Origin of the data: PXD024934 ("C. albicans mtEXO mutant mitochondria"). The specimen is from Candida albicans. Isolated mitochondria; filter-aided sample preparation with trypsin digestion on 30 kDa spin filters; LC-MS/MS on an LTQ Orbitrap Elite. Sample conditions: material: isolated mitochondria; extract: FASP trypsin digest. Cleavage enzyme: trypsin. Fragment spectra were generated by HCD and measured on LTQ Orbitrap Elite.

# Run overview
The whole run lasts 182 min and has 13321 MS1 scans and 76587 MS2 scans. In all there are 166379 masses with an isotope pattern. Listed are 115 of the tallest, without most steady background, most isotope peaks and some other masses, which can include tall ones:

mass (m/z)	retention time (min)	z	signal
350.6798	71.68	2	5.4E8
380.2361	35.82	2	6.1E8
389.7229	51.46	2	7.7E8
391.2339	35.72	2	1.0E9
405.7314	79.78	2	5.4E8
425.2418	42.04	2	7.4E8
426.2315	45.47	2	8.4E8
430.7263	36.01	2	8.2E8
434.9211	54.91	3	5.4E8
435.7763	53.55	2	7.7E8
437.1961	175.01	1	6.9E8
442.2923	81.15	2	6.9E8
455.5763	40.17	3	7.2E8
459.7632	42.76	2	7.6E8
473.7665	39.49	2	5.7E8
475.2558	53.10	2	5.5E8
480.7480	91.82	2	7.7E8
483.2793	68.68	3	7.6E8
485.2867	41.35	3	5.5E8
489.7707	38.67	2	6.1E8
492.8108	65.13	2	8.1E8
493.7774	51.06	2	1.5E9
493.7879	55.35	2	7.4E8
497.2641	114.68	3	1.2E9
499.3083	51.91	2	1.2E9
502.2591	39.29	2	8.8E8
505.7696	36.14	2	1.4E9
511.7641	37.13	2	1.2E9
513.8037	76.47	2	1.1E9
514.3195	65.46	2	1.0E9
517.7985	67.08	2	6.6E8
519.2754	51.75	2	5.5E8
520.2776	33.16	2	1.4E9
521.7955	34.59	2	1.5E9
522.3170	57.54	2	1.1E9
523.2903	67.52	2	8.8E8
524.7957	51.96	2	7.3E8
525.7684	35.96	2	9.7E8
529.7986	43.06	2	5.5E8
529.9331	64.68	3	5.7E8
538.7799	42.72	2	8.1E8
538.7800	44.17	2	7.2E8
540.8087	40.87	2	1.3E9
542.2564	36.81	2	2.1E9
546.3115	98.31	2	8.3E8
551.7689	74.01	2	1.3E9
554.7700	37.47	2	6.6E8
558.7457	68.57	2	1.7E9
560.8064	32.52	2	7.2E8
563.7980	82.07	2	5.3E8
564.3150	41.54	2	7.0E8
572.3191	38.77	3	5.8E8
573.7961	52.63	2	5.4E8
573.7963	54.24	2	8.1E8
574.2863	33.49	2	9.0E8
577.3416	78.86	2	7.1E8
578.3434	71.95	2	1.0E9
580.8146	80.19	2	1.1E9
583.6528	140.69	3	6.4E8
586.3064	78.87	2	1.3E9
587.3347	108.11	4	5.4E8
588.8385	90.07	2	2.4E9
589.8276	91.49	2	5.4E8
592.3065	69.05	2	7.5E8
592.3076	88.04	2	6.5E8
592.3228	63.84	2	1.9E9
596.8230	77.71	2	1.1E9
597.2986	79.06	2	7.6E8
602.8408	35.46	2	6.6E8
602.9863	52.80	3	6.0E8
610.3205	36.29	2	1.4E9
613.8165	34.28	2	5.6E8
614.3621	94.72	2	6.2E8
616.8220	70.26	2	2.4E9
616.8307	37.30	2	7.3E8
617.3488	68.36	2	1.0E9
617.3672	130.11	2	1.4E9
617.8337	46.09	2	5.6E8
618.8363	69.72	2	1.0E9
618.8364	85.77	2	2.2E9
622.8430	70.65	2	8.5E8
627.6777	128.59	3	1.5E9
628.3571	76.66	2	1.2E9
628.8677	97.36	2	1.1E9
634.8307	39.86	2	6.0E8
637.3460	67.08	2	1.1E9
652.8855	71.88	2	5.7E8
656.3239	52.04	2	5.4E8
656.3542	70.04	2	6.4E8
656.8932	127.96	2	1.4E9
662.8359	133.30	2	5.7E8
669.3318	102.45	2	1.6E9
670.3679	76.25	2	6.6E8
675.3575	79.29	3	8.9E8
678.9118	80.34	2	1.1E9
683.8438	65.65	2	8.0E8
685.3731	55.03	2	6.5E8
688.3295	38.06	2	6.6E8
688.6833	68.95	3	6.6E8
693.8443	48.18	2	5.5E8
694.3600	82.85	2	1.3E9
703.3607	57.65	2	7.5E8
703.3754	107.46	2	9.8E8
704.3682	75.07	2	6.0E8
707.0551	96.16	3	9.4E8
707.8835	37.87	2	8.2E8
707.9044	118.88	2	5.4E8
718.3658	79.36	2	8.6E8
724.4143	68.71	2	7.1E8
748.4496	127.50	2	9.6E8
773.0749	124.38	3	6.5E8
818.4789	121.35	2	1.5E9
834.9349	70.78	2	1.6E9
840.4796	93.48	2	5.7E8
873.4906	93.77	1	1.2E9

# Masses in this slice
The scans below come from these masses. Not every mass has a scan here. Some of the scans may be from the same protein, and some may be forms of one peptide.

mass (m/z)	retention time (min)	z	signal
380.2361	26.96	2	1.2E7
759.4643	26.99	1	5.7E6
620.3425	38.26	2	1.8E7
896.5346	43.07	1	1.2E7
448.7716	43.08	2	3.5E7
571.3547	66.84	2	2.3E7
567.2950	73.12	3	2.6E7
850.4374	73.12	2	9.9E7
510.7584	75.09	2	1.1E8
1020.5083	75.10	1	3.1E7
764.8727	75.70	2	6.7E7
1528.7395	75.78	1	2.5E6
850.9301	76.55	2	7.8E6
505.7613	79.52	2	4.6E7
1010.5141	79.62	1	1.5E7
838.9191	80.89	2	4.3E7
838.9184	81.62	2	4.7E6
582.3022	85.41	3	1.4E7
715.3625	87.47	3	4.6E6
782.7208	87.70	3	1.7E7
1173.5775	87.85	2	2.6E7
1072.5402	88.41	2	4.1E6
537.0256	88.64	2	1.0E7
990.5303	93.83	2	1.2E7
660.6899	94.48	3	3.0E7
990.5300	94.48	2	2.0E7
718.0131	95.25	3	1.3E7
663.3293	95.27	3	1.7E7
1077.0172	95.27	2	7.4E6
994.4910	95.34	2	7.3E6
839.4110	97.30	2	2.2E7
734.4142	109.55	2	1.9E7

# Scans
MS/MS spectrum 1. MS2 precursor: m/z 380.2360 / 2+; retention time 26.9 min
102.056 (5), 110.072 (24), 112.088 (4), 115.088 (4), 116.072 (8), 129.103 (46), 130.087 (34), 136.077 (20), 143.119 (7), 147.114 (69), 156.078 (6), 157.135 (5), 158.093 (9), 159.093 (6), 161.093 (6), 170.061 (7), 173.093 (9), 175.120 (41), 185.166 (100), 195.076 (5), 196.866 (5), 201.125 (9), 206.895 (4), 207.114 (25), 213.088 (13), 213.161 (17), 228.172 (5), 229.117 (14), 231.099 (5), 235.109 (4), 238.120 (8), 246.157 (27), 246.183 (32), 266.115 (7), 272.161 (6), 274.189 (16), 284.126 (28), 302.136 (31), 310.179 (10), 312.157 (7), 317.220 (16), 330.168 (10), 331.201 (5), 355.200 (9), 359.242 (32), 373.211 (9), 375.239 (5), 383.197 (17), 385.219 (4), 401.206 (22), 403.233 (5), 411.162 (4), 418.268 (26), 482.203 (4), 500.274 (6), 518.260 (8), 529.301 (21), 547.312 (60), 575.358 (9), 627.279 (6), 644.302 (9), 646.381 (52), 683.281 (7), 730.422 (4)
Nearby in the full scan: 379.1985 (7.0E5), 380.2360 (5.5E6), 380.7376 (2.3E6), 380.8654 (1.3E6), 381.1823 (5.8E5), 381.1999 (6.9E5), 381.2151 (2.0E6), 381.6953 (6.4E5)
Call: IVETAVK (very strong, 99%)
Source protein: Peroxisomal hydratase-dehydrogenase-epimerase (FOX2, A0A1D8PJ13)
Annotation:
mz,ion
102.056,immonium E
129.103,y1-H2O
130.087,y1-NH3
147.114,y1
173.093,TA internal
185.166,a2
201.125,y4-NH3^2+
213.088,ET-H2O internal
213.161,b2
228.172,y2-H2O
231.099,ET internal
246.183,y2
272.161,TAV internal
284.126,ETA-H2O internal
302.136,ETA internal
312.157,VET-H2O internal
317.220,y3
330.168,VET internal
401.206,VETA internal
418.268,y4
529.301,y5-H2O
547.312,y5
646.381,y6

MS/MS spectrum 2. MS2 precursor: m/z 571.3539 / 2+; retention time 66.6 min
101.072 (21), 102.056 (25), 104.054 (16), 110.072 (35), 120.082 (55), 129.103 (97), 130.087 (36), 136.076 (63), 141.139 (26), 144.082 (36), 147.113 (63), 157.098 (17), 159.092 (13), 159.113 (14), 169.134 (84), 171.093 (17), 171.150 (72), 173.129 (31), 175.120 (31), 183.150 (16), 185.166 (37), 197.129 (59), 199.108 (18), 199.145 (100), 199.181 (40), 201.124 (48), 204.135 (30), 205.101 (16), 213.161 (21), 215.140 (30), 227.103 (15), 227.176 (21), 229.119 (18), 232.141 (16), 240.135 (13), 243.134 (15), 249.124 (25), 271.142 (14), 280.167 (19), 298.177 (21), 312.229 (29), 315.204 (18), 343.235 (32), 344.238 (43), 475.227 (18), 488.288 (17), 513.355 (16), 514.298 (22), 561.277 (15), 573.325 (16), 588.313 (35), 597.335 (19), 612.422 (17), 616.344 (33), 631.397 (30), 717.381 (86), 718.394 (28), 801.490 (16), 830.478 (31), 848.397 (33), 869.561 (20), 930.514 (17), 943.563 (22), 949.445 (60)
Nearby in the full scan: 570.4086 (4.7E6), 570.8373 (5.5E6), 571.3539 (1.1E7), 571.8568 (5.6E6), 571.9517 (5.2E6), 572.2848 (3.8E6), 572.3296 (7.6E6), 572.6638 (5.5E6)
Call: VVIITGAGGGLGK (very strong, 99%)
Source protein: Peroxisomal hydratase-dehydrogenase-epimerase (FOX2, A0A1D8PJ13)
Annotation:
mz,ion
129.103,y1-H2O
130.087,y1-NH3
147.113,y1
171.150,a2
199.145,b2
204.135,y2
280.167,y7^2+
312.229,b3
488.288,y6
616.344,y8
830.478,y10
943.563,y11

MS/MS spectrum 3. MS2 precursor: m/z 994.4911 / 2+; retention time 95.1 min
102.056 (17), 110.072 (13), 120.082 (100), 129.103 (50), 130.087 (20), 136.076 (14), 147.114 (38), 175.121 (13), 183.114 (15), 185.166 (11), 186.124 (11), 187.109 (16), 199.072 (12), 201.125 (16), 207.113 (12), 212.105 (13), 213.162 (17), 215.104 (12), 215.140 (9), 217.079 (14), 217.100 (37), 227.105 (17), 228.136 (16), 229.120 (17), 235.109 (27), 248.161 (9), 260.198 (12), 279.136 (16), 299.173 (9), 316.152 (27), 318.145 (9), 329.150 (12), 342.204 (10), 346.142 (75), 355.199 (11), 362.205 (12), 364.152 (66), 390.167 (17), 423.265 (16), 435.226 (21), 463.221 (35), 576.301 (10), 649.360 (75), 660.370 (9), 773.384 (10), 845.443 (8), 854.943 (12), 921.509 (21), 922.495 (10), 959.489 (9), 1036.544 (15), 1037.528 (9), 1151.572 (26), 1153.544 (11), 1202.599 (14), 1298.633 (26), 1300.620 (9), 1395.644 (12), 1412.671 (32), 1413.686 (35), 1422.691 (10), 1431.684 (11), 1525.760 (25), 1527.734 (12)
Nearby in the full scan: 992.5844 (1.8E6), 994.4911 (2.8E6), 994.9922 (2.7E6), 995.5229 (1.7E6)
Call: FSEVLNFDDSGKPEYLK (very strong, 99%)
Source protein: Peroxisomal hydratase-dehydrogenase-epimerase (FOX2, A0A1D8PJ13)
Annotation:
mz,ion
102.056,immonium E
120.082,immonium F
129.103,y1-H2O
130.087,y1-NH3
136.076,immonium Y
147.114,y1
185.166,VL-CO internal
186.124,GK internal
201.125,EV-CO internal
207.113,a2
213.162,VL internal
217.100,b2-H2O
227.105,PE internal
228.136,LN internal
229.120,EV internal
235.109,b2
260.198,y2
316.152,SEV internal
342.204,EVL internal
346.142,b3-H2O
355.199,KPE internal
364.152,b3
390.167,PEY internal
423.265,y3
435.226,a4
463.221,b4
576.301,b5
649.360,y5
921.509,y8
1036.544,y9
1151.572,y10
1298.633,y11
1395.644,y12-NH3
1412.671,y12
1413.686,y12 isotope
1525.760,y13

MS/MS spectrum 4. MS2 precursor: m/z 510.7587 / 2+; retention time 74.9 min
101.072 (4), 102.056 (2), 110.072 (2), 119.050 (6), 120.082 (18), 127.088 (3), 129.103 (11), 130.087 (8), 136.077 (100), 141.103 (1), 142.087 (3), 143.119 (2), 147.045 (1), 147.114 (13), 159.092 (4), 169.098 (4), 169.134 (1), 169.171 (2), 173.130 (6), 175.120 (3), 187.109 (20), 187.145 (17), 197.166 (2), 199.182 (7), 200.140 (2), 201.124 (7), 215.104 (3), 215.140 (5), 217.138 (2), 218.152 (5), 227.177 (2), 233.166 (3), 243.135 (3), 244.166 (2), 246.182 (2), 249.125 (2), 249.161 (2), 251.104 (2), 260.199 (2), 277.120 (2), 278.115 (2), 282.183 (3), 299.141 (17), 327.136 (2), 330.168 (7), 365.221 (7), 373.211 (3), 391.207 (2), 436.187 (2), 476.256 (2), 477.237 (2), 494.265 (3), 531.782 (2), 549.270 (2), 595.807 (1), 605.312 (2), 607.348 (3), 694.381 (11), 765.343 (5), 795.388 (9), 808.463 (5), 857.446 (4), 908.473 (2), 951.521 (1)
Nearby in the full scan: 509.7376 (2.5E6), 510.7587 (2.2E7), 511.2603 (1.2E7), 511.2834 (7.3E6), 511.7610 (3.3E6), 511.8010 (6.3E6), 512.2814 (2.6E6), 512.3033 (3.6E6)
Call: YYSLEFAK (very strong, 99%)
Source protein: Peroxisomal hydratase-dehydrogenase-epimerase (FOX2, A0A1D8PJ13)
Annotation:
mz,ion
102.056,immonium E
120.082,immonium F
129.103,y1-H2O
130.087,y1-NH3
136.077,immonium Y
147.114,y1
200.140,y2-H2O
201.124,y2-NH3
215.140,LE-CO internal
218.152,y2
243.135,LE internal
249.125,EF-CO internal
251.104,YS internal
277.120,EF internal
299.141,a2
327.136,b2
330.168,SLE internal
365.221,y3
476.256,y4-H2O
477.237,y4-NH3
494.265,y4
607.348,y5
694.381,y6
857.446,y7

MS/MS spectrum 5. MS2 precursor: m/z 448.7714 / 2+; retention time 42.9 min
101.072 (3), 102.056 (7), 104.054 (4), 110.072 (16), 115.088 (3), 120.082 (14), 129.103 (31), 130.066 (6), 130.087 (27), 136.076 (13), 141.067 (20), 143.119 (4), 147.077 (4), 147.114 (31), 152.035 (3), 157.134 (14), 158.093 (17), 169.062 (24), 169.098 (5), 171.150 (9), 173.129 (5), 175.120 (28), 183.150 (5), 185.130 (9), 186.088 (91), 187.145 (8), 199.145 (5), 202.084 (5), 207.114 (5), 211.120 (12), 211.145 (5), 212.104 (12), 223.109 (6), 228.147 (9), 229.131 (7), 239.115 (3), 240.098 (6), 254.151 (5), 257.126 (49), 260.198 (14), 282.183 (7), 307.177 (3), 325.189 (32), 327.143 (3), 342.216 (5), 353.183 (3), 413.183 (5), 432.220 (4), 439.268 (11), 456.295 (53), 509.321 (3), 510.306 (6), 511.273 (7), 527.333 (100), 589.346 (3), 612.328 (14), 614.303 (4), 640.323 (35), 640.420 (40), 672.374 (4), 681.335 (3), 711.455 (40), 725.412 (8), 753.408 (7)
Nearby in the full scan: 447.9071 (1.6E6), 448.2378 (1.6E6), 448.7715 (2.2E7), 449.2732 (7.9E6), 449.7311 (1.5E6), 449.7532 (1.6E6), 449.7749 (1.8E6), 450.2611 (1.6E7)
Call: ANAIAPLAR (very strong, 99%)
Source protein: Peroxisomal hydratase-dehydrogenase-epimerase (FOX2, A0A1D8PJ13)
Annotation:
mz,ion
157.134,AI-CO internal
158.093,a2
169.062,b2-NH3
169.098,AP internal
175.120,y1
183.150,PL-CO internal
185.130,AI internal
186.088,b2
211.145,PL internal
228.147,y2-H2O
229.131,a3
239.115,b3-H2O
240.098,b3-NH3
257.126,b3
282.183,IAP internal
342.216,y3-NH3
353.183,b4-NH3
439.268,y4-NH3
456.295,y4
510.306,y5-NH3
527.333,y5
640.420,y6
711.455,y7

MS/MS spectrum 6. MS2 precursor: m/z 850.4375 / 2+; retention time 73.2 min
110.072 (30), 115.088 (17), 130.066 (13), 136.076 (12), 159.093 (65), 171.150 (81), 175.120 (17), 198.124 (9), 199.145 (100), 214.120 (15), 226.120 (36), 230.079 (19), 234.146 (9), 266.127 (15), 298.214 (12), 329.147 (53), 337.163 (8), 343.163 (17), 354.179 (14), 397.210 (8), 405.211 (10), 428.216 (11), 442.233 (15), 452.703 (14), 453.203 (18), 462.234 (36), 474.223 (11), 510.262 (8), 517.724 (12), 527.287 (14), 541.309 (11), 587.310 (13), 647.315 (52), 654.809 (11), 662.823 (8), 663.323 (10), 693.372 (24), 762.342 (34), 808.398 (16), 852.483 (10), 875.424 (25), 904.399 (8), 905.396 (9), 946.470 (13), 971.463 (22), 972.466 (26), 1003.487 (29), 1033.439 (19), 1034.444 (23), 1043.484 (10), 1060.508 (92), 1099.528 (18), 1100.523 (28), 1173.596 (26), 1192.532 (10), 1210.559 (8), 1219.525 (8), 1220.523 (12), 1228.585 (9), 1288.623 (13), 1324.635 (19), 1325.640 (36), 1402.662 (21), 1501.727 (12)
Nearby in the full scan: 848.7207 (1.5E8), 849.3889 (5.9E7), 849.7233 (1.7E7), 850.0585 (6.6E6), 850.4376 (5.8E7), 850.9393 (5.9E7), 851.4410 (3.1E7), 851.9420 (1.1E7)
Call: VVVNDLGGALDGQGGNSK (very strong, 99%)
Source protein: Peroxisomal hydratase-dehydrogenase-epimerase (FOX2, A0A1D8PJ13)
Annotation:
mz,ion
171.150,a2
199.145,b2
214.120,VN internal
230.079,ND internal
234.146,y2
298.214,b3
329.147,VND internal
343.163,NDL internal
405.211,y4
428.216,VVND internal
442.233,VNDL internal
462.234,y5
510.262,b5-NH3
527.287,b5
647.315,y7
762.342,y8
875.424,y9
946.470,y10
1003.487,y11
1043.484,y12-NH3
1060.508,y12
1173.596,y13
1288.623,y14
1402.662,y15
1501.727,y16

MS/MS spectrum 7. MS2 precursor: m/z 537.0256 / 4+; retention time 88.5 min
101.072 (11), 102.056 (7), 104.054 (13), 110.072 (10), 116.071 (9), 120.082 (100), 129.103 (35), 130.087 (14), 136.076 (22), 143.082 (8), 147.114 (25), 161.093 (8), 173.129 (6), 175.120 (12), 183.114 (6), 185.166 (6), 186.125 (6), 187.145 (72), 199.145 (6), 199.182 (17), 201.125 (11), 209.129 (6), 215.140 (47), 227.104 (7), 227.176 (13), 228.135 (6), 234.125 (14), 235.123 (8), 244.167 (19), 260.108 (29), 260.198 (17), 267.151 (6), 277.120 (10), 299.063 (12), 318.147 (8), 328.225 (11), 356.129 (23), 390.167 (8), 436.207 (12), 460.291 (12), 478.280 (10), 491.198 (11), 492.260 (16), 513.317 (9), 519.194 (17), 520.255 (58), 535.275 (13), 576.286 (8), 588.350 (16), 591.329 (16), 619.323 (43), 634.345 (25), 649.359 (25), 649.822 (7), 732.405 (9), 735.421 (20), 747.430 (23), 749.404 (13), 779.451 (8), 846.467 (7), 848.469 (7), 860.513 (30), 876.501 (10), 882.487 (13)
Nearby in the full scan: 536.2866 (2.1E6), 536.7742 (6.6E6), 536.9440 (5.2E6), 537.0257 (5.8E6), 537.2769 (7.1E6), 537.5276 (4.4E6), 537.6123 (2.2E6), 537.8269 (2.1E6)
Call: RFSEVLNFDDSGKPEYLK at M+1 (strong, 90%)
Source protein: Peroxisomal hydratase-dehydrogenase-epimerase (FOX2, A0A1D8PJ13)
Annotation:
mz,ion
102.056,immonium E
120.082,immonium F
129.103,y1-H2O
130.087,y1-NH3
136.076,immonium Y
147.114,y1
260.198,y2
390.167,PEY internal
492.260,a4
520.255,b4
535.275,y4-NH3
576.286,y10^2+
591.329,a5
619.323,b5
649.359,y5
649.822,y11^2+
732.405,b6

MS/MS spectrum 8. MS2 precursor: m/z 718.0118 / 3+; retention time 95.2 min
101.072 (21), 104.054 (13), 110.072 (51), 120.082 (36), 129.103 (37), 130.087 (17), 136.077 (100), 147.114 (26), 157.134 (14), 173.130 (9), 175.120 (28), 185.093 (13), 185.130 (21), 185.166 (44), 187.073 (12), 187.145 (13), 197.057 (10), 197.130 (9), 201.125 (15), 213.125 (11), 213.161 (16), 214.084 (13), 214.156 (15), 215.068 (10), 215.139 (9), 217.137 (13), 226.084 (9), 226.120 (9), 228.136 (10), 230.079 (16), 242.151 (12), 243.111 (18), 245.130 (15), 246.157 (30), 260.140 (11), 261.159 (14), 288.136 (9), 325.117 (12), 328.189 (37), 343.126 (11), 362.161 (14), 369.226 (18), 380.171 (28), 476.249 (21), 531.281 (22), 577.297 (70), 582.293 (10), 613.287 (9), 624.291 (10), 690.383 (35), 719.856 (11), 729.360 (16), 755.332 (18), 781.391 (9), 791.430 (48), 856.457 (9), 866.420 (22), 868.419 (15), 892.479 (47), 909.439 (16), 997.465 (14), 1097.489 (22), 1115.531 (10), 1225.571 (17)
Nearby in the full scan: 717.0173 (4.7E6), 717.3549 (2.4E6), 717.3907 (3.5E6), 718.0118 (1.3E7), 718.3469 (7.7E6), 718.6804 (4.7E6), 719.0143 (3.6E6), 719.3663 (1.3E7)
Call: NQHPFMLNDYTTLTTEAR (very strong, 99%)
Source protein: Peroxisomal hydratase-dehydrogenase-epimerase (FOX2, A0A1D8PJ13)
Annotation:
mz,ion
101.072,immonium Q
104.054,immonium M
110.072,immonium H
120.082,immonium F
136.077,immonium Y
175.120,y1
187.145,TL-CO internal
197.130,TL-H2O internal
215.139,TL internal
217.137,PF-CO internal
226.084,b2-NH3
228.136,LN internal
230.079,ND internal
243.111,b2
245.130,PF internal
246.157,y2
362.161,b3-H2O
380.171,b3
476.249,y4
577.297,y5
624.291,b5
690.383,y6
755.332,b6
791.430,y7
868.419,b7
892.479,y8
1097.489,b9

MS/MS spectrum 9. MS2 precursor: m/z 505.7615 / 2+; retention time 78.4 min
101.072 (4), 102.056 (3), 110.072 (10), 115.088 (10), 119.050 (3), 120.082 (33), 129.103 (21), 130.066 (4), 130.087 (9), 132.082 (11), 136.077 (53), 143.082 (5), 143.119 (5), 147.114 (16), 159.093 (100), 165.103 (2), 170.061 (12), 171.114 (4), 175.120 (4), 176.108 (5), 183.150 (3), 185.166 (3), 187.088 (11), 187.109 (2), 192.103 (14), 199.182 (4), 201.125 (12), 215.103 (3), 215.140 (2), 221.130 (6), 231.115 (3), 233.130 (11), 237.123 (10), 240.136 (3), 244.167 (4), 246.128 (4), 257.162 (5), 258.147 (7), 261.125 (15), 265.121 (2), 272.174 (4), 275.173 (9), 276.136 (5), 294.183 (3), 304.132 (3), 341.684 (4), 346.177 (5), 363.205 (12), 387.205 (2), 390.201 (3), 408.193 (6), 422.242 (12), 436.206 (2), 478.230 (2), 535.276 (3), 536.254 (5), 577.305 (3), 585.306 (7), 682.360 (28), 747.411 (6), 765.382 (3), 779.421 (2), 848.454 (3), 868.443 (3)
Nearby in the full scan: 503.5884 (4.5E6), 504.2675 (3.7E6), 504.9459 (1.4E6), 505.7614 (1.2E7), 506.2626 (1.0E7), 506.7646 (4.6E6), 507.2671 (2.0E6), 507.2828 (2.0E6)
Call: AAWPYFQK (very strong, 99%)
Source protein: Peroxisomal hydratase-dehydrogenase-epimerase (FOX2, A0A1D8PJ13)
Annotation:
mz,ion
101.072,immonium Q
115.088,a2
120.082,immonium F
129.103,y1-H2O
130.087,y1-NH3
136.077,immonium Y
143.082,b2
147.114,y1
159.093,immonium W
233.130,PY-CO internal
257.162,y2-H2O
258.147,y2-NH3
261.125,PY internal
275.173,y2
276.136,FQ internal
341.684,y5^2+
408.193,PYF internal
422.242,y3
536.254,PYFQ internal
585.306,y4
682.360,y5
868.443,y6

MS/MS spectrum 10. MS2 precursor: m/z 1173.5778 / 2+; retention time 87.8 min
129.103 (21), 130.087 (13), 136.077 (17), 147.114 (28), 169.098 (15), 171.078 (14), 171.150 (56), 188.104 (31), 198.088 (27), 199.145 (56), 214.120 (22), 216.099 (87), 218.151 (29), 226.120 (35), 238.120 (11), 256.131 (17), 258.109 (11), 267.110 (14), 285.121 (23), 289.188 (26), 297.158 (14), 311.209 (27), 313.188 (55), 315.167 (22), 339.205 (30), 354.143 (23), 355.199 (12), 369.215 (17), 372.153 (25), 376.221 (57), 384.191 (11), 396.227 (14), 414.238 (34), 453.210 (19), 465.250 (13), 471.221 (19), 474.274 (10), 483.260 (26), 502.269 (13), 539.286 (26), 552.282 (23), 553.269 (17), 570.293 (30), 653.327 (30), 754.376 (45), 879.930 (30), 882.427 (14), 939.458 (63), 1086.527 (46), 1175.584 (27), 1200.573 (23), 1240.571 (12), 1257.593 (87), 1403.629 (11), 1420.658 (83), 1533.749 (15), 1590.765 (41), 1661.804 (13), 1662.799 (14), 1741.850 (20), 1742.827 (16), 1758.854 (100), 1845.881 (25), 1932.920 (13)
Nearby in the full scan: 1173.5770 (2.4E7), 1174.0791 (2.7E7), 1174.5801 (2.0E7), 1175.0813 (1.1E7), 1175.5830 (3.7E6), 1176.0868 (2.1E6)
Call: VVNTSSPAGLYGNFGQTNYSAAK (very strong, 99%)
Source protein: Peroxisomal hydratase-dehydrogenase-epimerase (FOX2, A0A1D8PJ13)
Annotation:
mz,ion
129.103,y1-H2O
130.087,y1-NH3
136.077,immonium Y
147.114,y1
169.098,PA internal
171.150,a2
188.104,NT-CO internal
198.088,NT-H2O internal
199.145,b2
214.120,VN internal
216.099,NT internal
218.151,y2
226.120,PAG internal
238.120,SPA-H2O internal
256.131,SPA internal
289.188,y3
297.158,VNT-H2O internal
313.188,b3
315.167,VNT internal
339.205,PAGL internal
376.221,y4
396.227,b4-H2O
414.238,b4
483.260,b5-H2O
502.269,PAGLY internal
539.286,y5
570.293,b6-H2O
653.327,y6
754.376,y7
879.930,y17^2+
939.458,y9
1086.527,y10
1200.573,y11
1240.571,y12-NH3
1257.593,y12
1403.629,y13-NH3
1420.658,y13
1533.749,y14
1590.765,y15
1661.804,y16
1662.799,y16 isotope
1758.854,y17
1845.881,y18
1932.920,y19

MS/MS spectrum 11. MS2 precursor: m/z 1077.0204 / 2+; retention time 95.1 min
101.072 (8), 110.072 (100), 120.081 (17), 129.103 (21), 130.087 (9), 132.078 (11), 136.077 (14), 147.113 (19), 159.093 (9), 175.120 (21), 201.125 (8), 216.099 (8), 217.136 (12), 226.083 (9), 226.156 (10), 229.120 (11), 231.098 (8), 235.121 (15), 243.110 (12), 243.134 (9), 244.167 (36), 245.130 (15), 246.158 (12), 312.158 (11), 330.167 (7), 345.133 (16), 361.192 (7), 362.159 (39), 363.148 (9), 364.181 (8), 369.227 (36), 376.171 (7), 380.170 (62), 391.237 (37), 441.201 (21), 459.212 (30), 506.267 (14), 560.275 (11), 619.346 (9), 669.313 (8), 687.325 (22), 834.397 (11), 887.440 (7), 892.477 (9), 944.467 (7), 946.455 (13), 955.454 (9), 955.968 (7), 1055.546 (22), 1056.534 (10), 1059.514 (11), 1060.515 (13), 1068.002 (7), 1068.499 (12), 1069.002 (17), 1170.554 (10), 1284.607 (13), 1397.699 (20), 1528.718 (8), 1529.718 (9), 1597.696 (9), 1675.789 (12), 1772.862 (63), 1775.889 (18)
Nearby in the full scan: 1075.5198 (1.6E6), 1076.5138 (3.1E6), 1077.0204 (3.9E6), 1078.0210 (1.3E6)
Call: NQHPFMLNDYTTLTTEAR at M+1 (very strong, 99%)
Source protein: Peroxisomal hydratase-dehydrogenase-epimerase (FOX2, A0A1D8PJ13)
Annotation:
mz,ion
101.072,immonium Q
110.072,immonium H
120.081,immonium F
136.077,immonium Y
175.120,y1
217.136,PF-CO internal
226.083,b2-NH3
231.098,TE internal
235.121,HP internal
243.110,b2
245.130,PF internal
246.158,y2
362.159,b3-H2O
363.148,b3-NH3
376.171,PFM internal
380.170,b3
459.212,b4-H2O
560.275,y5-NH3
892.477,y8
946.455,y16-H2O^2+
955.454,y16^2+
1055.546,y9
1068.002,p-NH3^2+
1068.499,p-NH3^2+ isotope
1069.002,p-NH3^2+ 2nd isotope
1284.607,y11
1397.699,y12
1675.789,y14
1772.862,y15

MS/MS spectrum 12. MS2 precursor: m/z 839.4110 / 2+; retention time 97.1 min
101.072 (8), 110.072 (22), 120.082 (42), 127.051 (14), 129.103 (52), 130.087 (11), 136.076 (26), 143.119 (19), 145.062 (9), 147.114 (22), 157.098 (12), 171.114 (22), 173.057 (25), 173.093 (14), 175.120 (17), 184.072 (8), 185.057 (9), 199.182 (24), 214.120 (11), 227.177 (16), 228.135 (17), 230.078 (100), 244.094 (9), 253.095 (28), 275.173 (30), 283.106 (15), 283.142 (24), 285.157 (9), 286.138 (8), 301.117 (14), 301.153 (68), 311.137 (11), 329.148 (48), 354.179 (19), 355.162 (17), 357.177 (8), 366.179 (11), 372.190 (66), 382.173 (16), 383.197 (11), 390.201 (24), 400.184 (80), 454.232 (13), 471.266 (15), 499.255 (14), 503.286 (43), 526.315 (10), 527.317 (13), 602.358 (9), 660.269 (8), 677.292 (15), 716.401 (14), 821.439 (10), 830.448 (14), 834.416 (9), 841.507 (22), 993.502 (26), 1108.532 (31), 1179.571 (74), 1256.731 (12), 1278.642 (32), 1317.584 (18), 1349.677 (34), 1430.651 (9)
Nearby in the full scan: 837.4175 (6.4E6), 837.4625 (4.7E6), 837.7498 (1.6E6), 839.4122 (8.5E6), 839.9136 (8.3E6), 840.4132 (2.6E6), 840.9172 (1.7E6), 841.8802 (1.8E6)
Call: N(+0.98)GGVAVADYNNVLDGAK (very strong, 98%)
Source protein: Peroxisomal hydratase-dehydrogenase-epimerase (FOX2, A0A1D8PJ13)
Annotation:
mz,ion
129.103,y1-H2O
130.087,y1-NH3
136.076,immonium Y
143.119,VA-CO internal
145.062,a2
147.114,y1
157.098,GV internal
171.114,VA internal
173.057,b2
214.120,NV internal
228.135,GVA internal
230.078,b3
244.094,DGA internal
275.173,y3
285.157,GGVA internal
301.153,a4
311.137,b4-H2O
329.148,b4
357.177,AVAD internal
372.190,y4-H2O
382.173,b5-H2O
390.201,y4
400.184,b5
499.255,b6
503.286,y5
602.358,y6
716.401,y7
830.448,y8
993.502,y9
1108.532,y10
1179.571,y11
1278.642,y12
1349.677,y13

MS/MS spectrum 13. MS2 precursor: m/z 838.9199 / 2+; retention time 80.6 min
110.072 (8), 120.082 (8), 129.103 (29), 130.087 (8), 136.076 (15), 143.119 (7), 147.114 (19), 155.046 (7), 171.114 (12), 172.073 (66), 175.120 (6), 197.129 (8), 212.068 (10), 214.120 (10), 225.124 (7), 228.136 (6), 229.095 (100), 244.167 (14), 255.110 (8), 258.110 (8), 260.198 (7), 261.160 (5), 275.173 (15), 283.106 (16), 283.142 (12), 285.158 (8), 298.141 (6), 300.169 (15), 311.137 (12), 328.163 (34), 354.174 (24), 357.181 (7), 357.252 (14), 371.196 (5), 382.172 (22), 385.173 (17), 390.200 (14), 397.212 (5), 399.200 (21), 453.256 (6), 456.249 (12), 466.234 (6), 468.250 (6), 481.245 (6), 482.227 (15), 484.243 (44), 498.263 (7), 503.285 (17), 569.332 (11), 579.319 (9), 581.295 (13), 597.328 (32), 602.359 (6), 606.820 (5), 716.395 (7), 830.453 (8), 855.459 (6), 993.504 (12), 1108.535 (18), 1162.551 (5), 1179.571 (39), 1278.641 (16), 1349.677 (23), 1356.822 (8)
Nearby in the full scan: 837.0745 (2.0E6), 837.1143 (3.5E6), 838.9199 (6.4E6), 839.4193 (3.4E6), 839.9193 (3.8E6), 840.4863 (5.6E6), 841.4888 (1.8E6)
Against scan 12, this peptide measures about 0.98 Da lighter. The peaks in common include that scan's y5, y6, y7, y9, y10, y11, y12 and y13. Shifted by that mass: scan 12's b2 to 172.073, b3 to 229.095, b4 to 328.163, b5 to 399.200.
Call: NGGVAVADYNNVLDGAK (very strong, 99%)
Source protein: Peroxisomal hydratase-dehydrogenase-epimerase (FOX2, A0A1D8PJ13)
Annotation:
mz,ion
129.103,y1-H2O
130.087,y1-NH3
136.076,immonium Y
143.119,VA-CO internal
147.114,y1
155.046,b2-NH3
171.114,VA internal
172.073,b2
212.068,b3-NH3
214.120,NV internal
228.136,GVA internal
229.095,b3
275.173,y3
285.158,GGVA internal
300.169,a4
311.137,b4-NH3
328.163,b4
357.181,AVAD internal
382.172,b5-NH3
390.200,y4
399.200,b5
481.245,b6-NH3
503.285,y5
602.359,y6
716.395,y7
993.504,y9
1108.535,y10
1162.551,y11-NH3
1179.571,y11
1278.641,y12
1349.677,y13

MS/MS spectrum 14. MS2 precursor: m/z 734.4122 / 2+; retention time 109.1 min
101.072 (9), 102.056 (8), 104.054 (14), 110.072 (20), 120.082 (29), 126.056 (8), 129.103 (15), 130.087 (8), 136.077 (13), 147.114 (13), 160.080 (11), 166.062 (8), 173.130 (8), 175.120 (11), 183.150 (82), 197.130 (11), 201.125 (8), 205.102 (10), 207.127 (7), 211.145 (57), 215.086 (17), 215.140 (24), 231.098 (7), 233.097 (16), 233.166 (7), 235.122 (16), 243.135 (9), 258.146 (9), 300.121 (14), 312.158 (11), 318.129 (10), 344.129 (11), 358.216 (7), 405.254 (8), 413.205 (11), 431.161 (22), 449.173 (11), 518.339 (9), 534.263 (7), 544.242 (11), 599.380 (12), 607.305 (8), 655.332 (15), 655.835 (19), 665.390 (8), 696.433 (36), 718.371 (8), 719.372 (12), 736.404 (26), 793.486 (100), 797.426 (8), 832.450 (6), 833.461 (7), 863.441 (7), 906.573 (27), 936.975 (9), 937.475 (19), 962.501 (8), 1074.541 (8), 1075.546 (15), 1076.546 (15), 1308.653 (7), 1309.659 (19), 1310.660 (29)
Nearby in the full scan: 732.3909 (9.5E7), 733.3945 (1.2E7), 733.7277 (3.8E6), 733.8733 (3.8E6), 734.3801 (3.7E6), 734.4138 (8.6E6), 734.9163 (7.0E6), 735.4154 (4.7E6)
Call: MTESILPPPILEK (very strong, 99%)
Source protein: Peroxisomal hydratase-dehydrogenase-epimerase (FOX2, A0A1D8PJ13)
Annotation:
mz,ion
102.056,immonium E
104.054,immonium M
129.103,y1-H2O
130.087,y1-NH3
147.114,y1
205.102,a2
215.086,b2-H2O
233.097,b2
258.146,y2-H2O
300.121,TES-H2O internal
318.129,TES internal
344.129,b3-H2O
405.254,LPPP internal
431.161,b4-H2O
449.173,b4
518.339,PPPIL internal
544.242,b5-H2O
599.380,y5
696.433,y6
793.486,y7
906.573,y8

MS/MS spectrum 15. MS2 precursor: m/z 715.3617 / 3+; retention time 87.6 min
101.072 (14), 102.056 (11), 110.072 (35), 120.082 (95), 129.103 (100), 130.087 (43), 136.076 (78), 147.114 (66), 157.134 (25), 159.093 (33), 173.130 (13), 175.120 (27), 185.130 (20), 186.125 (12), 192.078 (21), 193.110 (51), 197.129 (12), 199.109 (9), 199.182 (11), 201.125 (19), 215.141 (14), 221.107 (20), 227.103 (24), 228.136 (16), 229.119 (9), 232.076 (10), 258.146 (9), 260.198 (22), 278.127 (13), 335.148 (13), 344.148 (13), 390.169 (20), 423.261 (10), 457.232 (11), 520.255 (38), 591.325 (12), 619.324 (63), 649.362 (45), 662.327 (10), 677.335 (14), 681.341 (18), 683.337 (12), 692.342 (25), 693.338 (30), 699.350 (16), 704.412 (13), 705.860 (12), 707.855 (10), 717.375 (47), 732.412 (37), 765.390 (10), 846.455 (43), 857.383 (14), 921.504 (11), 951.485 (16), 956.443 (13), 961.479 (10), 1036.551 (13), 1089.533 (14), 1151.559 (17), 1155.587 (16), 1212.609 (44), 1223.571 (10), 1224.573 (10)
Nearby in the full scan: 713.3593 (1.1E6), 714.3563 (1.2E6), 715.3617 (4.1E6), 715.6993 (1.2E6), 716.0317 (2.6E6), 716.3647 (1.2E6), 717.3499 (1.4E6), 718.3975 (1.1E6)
Compared with scan 3, the neutral mass is about 156.10 Da heavier. Recurring here: scan 3's y1, y2, y3, y5, y8, y9 and y10. Moved by the same mass: scan 3's b3 to 520.255 (b4 here), b4 to 619.324 (b5 here), b5 to 732.412 (b6 here).
Call: RFSEVLNFDDSGKPEYLK (very strong, 99%)
Source protein: Peroxisomal hydratase-dehydrogenase-epimerase (FOX2, A0A1D8PJ13)
Annotation:
mz,ion
102.056,immonium E
120.082,immonium F
129.103,y1-H2O
130.087,y1-NH3
136.076,immonium Y
147.114,y1
260.198,y2
390.169,PEY internal
423.261,y3
520.255,b4
591.325,a5
619.324,b5
649.362,y5
704.412,a6
732.412,b6
846.455,b7
921.504,y8
1036.551,y9
1151.559,y10
1223.571,b10
1224.573,b10 isotope

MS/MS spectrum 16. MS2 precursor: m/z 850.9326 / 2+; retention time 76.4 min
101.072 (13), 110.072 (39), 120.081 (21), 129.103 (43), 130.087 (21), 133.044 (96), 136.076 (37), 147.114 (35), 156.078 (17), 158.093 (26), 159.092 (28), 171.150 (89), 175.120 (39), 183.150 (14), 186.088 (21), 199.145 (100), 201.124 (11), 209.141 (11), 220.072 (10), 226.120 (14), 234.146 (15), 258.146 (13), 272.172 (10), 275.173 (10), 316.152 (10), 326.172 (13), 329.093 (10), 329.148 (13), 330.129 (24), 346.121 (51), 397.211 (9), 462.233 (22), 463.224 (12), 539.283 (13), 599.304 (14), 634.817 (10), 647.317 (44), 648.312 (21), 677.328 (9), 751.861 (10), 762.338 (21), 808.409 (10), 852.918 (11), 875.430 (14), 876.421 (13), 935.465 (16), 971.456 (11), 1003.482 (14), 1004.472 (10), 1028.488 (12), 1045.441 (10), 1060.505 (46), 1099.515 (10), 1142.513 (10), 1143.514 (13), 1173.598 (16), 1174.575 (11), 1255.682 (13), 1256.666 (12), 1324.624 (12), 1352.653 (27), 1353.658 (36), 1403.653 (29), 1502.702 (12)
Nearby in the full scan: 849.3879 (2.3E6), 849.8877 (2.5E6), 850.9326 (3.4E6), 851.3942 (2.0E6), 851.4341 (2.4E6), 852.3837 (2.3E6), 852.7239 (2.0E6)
Against scan 6, the neutral mass is about 0.99 Da heavier. Recurring here: that scan's y2, y5, y7, y8, y9, y11, y12 and y13. Moved by the same mass: scan 6's y15 to 1403.653, y16 to 1502.702.
Call: VVVN(+0.98)DLGGALDGQGGNSK (very strong, 98%)
Source protein: Peroxisomal hydratase-dehydrogenase-epimerase (FOX2, A0A1D8PJ13)
Annotation:
mz,ion
101.072,immonium Q
129.103,y1-H2O
130.087,y1-NH3
147.114,y1
171.150,a2
186.088,GGA internal
199.145,b2
234.146,y2
330.129,VN(+0.98)D internal
462.233,y5
647.317,y7
751.861,y16^2+
762.338,y8
808.409,b9-H2O
875.430,y9
1003.482,y11
1060.505,y12
1173.598,y13
1353.658,b15
1403.653,y15
1502.702,y16

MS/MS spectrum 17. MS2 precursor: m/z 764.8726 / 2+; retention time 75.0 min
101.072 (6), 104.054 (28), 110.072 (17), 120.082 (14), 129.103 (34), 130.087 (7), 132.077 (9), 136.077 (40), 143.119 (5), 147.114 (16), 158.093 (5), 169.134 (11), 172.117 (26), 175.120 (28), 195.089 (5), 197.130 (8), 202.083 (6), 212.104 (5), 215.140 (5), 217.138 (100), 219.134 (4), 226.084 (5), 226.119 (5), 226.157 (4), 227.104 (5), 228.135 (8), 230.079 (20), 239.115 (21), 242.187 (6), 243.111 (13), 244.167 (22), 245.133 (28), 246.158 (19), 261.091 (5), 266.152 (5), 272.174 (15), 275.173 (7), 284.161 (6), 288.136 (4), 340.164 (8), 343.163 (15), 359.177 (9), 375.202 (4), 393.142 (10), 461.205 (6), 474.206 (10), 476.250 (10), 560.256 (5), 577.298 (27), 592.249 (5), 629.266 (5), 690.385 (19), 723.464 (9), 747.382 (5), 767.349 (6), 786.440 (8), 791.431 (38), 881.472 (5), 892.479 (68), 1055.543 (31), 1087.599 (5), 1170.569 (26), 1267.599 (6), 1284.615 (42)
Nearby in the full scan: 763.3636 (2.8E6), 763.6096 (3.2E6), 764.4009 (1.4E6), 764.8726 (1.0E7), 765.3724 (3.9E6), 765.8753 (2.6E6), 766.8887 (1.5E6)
Against scan 8, the neutral mass is about 623.28 Da lighter. The peaks in common include scan 8's y1, y2, y4, y5, y6, y7 and y8. Shifted by that mass: that scan's b7 to 245.133 (b2 here), b9 to 474.206 (b4 here).
Call: MLNDYTTLTTEAR (very strong, 99%)
Source protein: Peroxisomal hydratase-dehydrogenase-epimerase (FOX2, A0A1D8PJ13)
Annotation:
mz,ion
104.054,immonium M
136.077,immonium Y
158.093,y1-NH3
175.120,y1
197.130,TL-H2O internal
202.083,ND-CO internal
215.140,TL internal
217.138,a2
228.135,LN internal
230.079,ND internal
245.133,b2
246.158,y2
343.163,LND internal
359.177,b3
375.202,y3
393.142,NDY internal
474.206,b4
476.250,y4
577.298,y5
690.385,y6
791.431,y7
892.479,y8
1055.543,y9
1170.569,y10
1267.599,y11-NH3
1284.615,y11

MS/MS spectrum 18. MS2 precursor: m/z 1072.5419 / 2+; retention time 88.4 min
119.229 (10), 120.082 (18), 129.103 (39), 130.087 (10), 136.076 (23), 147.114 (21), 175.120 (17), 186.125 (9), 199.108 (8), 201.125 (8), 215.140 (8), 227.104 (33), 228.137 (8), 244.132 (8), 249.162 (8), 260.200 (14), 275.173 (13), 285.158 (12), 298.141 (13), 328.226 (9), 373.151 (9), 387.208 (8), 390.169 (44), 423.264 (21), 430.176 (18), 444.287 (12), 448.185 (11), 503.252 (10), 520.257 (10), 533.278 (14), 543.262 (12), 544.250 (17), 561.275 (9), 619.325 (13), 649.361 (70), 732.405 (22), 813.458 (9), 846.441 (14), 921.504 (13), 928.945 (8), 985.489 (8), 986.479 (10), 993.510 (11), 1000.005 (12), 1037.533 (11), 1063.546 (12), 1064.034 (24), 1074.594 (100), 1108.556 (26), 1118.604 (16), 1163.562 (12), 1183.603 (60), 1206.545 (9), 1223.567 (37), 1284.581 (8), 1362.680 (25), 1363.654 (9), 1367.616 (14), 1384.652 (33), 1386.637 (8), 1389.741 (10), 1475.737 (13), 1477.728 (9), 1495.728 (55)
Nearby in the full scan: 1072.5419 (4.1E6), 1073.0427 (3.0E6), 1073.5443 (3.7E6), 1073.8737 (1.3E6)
Same neutral mass as scan 15, in a different charge state. The peaks in common include scan 15's b6, b7, b10, y1, y2, y3, y5 and y8.
Call: RFSEVLNFDDSGKPEYLK (very strong, 99%)
Source protein: Peroxisomal hydratase-dehydrogenase-epimerase (FOX2, A0A1D8PJ13)
Annotation:
mz,ion
120.082,immonium F
129.103,y1-H2O
130.087,y1-NH3
136.076,immonium Y
147.114,y1
260.200,y2
390.169,PEY internal
423.264,y3
503.252,PEYL internal
520.257,b4
619.325,b5
649.361,y5
732.405,b6
846.441,b7
921.504,y8
985.489,y17-H2O^2+
993.510,b8
1063.546,p-H2O^2+
1064.034,p-NH3^2+
1108.556,b9
1206.545,b10-NH3
1223.567,b10
1367.616,b12
1477.728,b13-H2O
1495.728,b13

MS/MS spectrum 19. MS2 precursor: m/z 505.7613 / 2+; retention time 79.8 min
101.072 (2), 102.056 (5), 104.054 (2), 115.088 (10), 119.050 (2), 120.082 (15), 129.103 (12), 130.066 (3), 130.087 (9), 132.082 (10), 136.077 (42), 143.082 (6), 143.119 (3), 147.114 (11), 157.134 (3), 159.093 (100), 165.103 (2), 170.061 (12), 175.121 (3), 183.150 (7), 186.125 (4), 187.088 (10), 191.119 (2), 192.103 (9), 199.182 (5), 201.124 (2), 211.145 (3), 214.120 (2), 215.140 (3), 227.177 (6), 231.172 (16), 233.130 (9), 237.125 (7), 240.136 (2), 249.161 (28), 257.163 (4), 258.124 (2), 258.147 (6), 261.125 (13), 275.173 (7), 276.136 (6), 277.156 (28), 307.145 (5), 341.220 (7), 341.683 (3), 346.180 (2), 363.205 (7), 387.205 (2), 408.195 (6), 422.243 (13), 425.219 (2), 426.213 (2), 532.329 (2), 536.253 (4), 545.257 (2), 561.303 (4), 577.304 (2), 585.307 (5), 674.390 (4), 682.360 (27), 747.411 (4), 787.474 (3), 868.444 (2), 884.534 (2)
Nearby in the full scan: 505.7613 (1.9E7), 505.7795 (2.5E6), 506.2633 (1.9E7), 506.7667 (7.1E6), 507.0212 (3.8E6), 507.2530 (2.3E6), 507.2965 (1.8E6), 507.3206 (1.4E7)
Same precursor as scan 9. Recurring here: scan 9's b2, y1, y2, y3, y4, y5, y5^2+ and y6.
Call: AAWPYFQK (very strong, 99%)
Source protein: Peroxisomal hydratase-dehydrogenase-epimerase (FOX2, A0A1D8PJ13)
Annotation:
mz,ion
101.072,immonium Q
115.088,a2
120.082,immonium F
129.103,y1-H2O
130.087,y1-NH3
136.077,immonium Y
143.082,b2
147.114,y1
159.093,immonium W
233.130,PY-CO internal
257.163,y2-H2O
258.124,AW internal
258.147,y2-NH3
261.125,PY internal
275.173,y2
276.136,FQ internal
341.683,y5^2+
408.195,PYF internal
422.243,y3
426.213,b4
536.253,PYFQ internal
585.307,y4
682.360,y5
868.444,y6

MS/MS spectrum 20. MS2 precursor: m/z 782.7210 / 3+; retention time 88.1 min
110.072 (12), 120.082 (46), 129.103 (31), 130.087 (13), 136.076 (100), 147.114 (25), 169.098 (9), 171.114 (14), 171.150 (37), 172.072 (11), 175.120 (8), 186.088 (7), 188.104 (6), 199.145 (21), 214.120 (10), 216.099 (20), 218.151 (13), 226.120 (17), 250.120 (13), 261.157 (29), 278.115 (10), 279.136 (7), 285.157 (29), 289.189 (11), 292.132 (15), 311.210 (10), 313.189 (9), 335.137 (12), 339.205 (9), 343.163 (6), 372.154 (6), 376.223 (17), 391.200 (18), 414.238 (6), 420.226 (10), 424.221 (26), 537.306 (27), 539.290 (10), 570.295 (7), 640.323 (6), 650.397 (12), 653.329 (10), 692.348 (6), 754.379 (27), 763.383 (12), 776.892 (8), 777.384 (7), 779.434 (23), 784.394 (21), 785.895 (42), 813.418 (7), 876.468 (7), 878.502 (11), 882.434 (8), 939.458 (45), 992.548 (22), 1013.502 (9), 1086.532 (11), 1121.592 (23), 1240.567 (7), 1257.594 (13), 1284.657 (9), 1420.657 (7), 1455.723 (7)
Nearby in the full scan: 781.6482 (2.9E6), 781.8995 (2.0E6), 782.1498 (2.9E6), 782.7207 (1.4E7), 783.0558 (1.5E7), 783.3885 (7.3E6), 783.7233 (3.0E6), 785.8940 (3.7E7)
Same neutral mass as scan 10, in a different charge state and at about the same time. Shared peaks include scan 10's y4, y5, y6, y7, y9, y10, y12 and y13.
Call: VVNTSSPAGLYGNFGQTNYSAAK (very strong, 99%)
Source protein: Peroxisomal hydratase-dehydrogenase-epimerase (FOX2, A0A1D8PJ13)
Annotation:
mz,ion
120.082,immonium F
129.103,y1-H2O
130.087,y1-NH3
136.076,immonium Y
147.114,y1
169.098,PA internal
171.114,GL internal
171.150,a2
172.072,GN internal
186.088,GQ internal
188.104,NT-CO internal
199.145,b2
214.120,VN internal
216.099,NT internal
218.151,y2
226.120,PAG internal
250.120,NY-CO internal
278.115,NY internal
289.189,y3
313.189,b3
335.137,YGN internal
339.205,PAGL internal
343.163,SSPA internal
376.223,y4
391.200,GLYG internal
414.238,b4
539.290,y5
570.295,b6-H2O
653.329,y6
754.379,y7
813.418,b9
882.434,y8
939.458,y9
1086.532,y10
1240.567,y12-NH3
1257.594,y12
1420.657,y13

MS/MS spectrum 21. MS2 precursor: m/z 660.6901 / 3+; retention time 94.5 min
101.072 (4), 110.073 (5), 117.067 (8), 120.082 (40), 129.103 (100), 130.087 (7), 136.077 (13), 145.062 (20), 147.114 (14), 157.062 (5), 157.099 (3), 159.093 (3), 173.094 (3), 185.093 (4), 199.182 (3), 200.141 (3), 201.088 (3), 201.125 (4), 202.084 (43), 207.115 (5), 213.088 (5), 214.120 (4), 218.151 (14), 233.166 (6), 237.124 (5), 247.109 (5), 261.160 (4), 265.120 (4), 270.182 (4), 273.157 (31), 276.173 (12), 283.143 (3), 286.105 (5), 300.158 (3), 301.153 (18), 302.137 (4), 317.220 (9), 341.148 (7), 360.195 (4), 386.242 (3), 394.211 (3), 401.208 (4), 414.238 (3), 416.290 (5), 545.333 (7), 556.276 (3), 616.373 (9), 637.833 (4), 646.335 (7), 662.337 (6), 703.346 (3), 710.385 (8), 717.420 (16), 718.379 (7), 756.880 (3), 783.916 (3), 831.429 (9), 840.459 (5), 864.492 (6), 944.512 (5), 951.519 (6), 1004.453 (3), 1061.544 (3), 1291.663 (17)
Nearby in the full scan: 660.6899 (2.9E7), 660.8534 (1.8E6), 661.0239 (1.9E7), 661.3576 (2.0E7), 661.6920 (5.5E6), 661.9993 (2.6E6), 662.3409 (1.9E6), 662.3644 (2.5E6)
Call: SGGVLFKPDQSFTAEVVAK (very strong, 99%)
Source protein: Peroxisomal hydratase-dehydrogenase-epimerase (FOX2, A0A1D8PJ13)
Annotation:
mz,ion
101.072,immonium Q
117.067,a2
120.082,immonium F
129.103,y1-H2O
130.087,y1-NH3
145.062,b2
147.114,y1
157.099,GV internal
173.094,TA internal
185.093,PD-CO internal
200.141,y2-H2O
201.088,AE internal
201.125,y2-NH3
202.084,b3
213.088,PD internal
214.120,GGV internal
218.151,y2
233.166,LF-CO internal
261.160,LF internal
270.182,GVL internal
273.157,a4
276.173,FK internal
283.143,b4-H2O
300.158,AEV internal
301.153,b4
302.137,TAE internal
317.220,y3
341.148,PDQ internal
386.242,a5
401.208,TAEV internal
414.238,b5
416.290,y4
545.333,y5
616.373,y6
646.335,y12^2+
710.385,y13^2+
717.420,y7
783.916,y14^2+
840.459,y15^2+
864.492,y8
951.519,y9
1291.663,y12

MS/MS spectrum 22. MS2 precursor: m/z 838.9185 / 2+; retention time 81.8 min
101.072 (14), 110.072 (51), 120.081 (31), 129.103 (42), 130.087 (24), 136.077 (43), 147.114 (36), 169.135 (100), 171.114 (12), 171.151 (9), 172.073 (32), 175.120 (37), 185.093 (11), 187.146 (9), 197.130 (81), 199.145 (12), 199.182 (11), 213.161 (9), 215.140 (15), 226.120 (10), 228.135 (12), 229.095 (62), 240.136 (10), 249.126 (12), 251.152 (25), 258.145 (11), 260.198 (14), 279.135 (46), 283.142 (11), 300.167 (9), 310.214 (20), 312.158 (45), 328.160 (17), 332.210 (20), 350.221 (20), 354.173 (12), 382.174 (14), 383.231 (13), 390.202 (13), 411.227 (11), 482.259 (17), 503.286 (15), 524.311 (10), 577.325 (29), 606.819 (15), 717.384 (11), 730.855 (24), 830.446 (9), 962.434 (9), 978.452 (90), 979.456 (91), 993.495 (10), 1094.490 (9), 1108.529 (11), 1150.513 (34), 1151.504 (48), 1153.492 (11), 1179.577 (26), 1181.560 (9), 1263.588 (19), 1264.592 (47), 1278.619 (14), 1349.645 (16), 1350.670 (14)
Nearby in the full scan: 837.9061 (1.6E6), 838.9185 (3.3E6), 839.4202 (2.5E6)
The same precursor as scan 13. The peaks in common include that scan's b4, y1, y4, y5, y9, y10, y11 and y12.
Call: NGGVAVADYNNVLDGAK (very strong, 99%)
Source protein: Peroxisomal hydratase-dehydrogenase-epimerase (FOX2, A0A1D8PJ13)
Annotation:
mz,ion
129.103,y1-H2O
130.087,y1-NH3
136.077,immonium Y
147.114,y1
172.073,b2
228.135,GVA internal
229.095,b3
258.145,y3-NH3
300.167,a4
328.160,b4
382.174,b5-NH3
390.202,y4
503.286,y5
830.446,y8
993.495,y9
1108.529,y10
1179.577,y11
1278.619,y12
1349.645,y13
Probably mixed in: VDPVLGDPNC(+57.02)GFVER (2+, m/z 837.40): y1 175.120, b3 312.158, b4 411.227, b5 524.311, y8 978.452, y11 1263.588

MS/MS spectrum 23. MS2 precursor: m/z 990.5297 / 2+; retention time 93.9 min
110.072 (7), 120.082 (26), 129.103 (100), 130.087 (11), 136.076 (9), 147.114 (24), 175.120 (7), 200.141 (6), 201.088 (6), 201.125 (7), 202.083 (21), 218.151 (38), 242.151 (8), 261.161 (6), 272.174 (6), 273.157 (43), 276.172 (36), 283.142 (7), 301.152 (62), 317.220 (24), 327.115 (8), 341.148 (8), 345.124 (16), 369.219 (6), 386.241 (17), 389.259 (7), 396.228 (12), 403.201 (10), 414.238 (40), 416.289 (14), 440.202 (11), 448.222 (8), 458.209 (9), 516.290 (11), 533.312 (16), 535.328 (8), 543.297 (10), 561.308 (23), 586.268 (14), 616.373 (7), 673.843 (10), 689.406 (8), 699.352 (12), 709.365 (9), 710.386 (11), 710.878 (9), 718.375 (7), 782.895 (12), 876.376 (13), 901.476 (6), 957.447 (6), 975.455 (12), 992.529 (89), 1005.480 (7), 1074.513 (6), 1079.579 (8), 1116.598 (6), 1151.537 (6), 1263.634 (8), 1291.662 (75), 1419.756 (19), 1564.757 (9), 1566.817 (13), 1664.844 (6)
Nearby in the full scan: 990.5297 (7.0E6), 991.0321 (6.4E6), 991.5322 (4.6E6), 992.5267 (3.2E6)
The same neutral mass as scan 21, in a different charge state. The peaks in common include that scan's b5, y1, y2, y3, y4, y6, y12 and y13^2+.
Call: SGGVLFKPDQSFTAEVVAK (very strong, 99%)
Source protein: Peroxisomal hydratase-dehydrogenase-epimerase (FOX2, A0A1D8PJ13)
Annotation:
mz,ion
120.082,immonium F
129.103,y1-H2O
130.087,y1-NH3
147.114,y1
200.141,y2-H2O
201.088,AE internal
201.125,y2-NH3
202.083,b3
218.151,y2
261.161,LF internal
273.157,a4
276.172,FK internal
283.142,b4-H2O
301.152,b4
317.220,y3
341.148,PDQ internal
386.241,a5
389.259,LFK internal
396.228,b5-H2O
414.238,b5
416.289,y4
533.312,a6
543.297,b6-H2O
561.308,b6
616.373,y6
673.843,b13-H2O^2+
689.406,b7
709.365,b14-H2O^2+
710.386,y13^2+
718.375,b14^2+
782.895,b15^2+
901.476,b9
1079.579,y10
1263.634,b12
1291.662,y12
1419.756,y13
1564.757,b15
1566.817,y14

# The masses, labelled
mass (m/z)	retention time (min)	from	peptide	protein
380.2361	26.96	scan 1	IVETAVK	FOX2
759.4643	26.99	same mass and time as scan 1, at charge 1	IVETAVK	FOX2
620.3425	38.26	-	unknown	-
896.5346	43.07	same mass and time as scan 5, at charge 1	ANAIAPLAR	FOX2
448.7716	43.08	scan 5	ANAIAPLAR	FOX2
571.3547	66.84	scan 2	VVIITGAGGGLGK	FOX2
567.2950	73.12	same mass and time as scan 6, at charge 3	VVVNDLGGALDGQGGNSK	FOX2
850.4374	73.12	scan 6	VVVNDLGGALDGQGGNSK	FOX2
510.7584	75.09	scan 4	YYSLEFAK	FOX2
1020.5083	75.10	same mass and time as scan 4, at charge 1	YYSLEFAK	FOX2
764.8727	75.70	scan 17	MLNDYTTLTTEAR	FOX2
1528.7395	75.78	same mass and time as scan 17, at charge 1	MLNDYTTLTTEAR	FOX2
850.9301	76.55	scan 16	VVVN(+0.98)DLGGALDGQGGNSK	FOX2
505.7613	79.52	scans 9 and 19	AAWPYFQK	FOX2
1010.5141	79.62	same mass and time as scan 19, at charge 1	AAWPYFQK	FOX2
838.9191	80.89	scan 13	NGGVAVADYNNVLDGAK	FOX2
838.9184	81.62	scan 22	NGGVAVADYNNVLDGAK	FOX2
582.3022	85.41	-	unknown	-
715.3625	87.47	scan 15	RFSEVLNFDDSGKPEYLK	FOX2
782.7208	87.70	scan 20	VVNTSSPAGLYGNFGQTNYSAAK	FOX2
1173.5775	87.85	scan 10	VVNTSSPAGLYGNFGQTNYSAAK	FOX2
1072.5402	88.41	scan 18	RFSEVLNFDDSGKPEYLK	FOX2
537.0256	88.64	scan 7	RFSEVLNFDDSGKPEYLK at M+1	FOX2
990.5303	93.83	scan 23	SGGVLFKPDQSFTAEVVAK	FOX2
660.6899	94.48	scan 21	SGGVLFKPDQSFTAEVVAK	FOX2
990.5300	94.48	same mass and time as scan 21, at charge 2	SGGVLFKPDQSFTAEVVAK	FOX2
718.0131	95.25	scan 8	NQHPFMLNDYTTLTTEAR	FOX2
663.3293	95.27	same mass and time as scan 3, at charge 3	FSEVLNFDDSGKPEYLK	FOX2
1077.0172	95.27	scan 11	NQHPFMLNDYTTLTTEAR at M+1	FOX2
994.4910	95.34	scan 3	FSEVLNFDDSGKPEYLK	FOX2
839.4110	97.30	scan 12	N(+0.98)GGVAVADYNNVLDGAK	FOX2
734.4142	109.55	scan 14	MTESILPPPILEK	FOX2

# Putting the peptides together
- Scans 1, 2, 3, 4, 5, 6, 7, 8, 9, 10, 11, 12, 13, 14, 15, 16, 17, 18, 19, 20, 21, 22 and 23: 14 peptides of Peroxisomal hydratase-dehydrogenase-epimerase (FOX2, A0A1D8PJ13). These scans cover residues 10-30, 35-52, 64-87, 132-139, 145-167, 188-196, 199-211 and 251-305 of its 906 residues.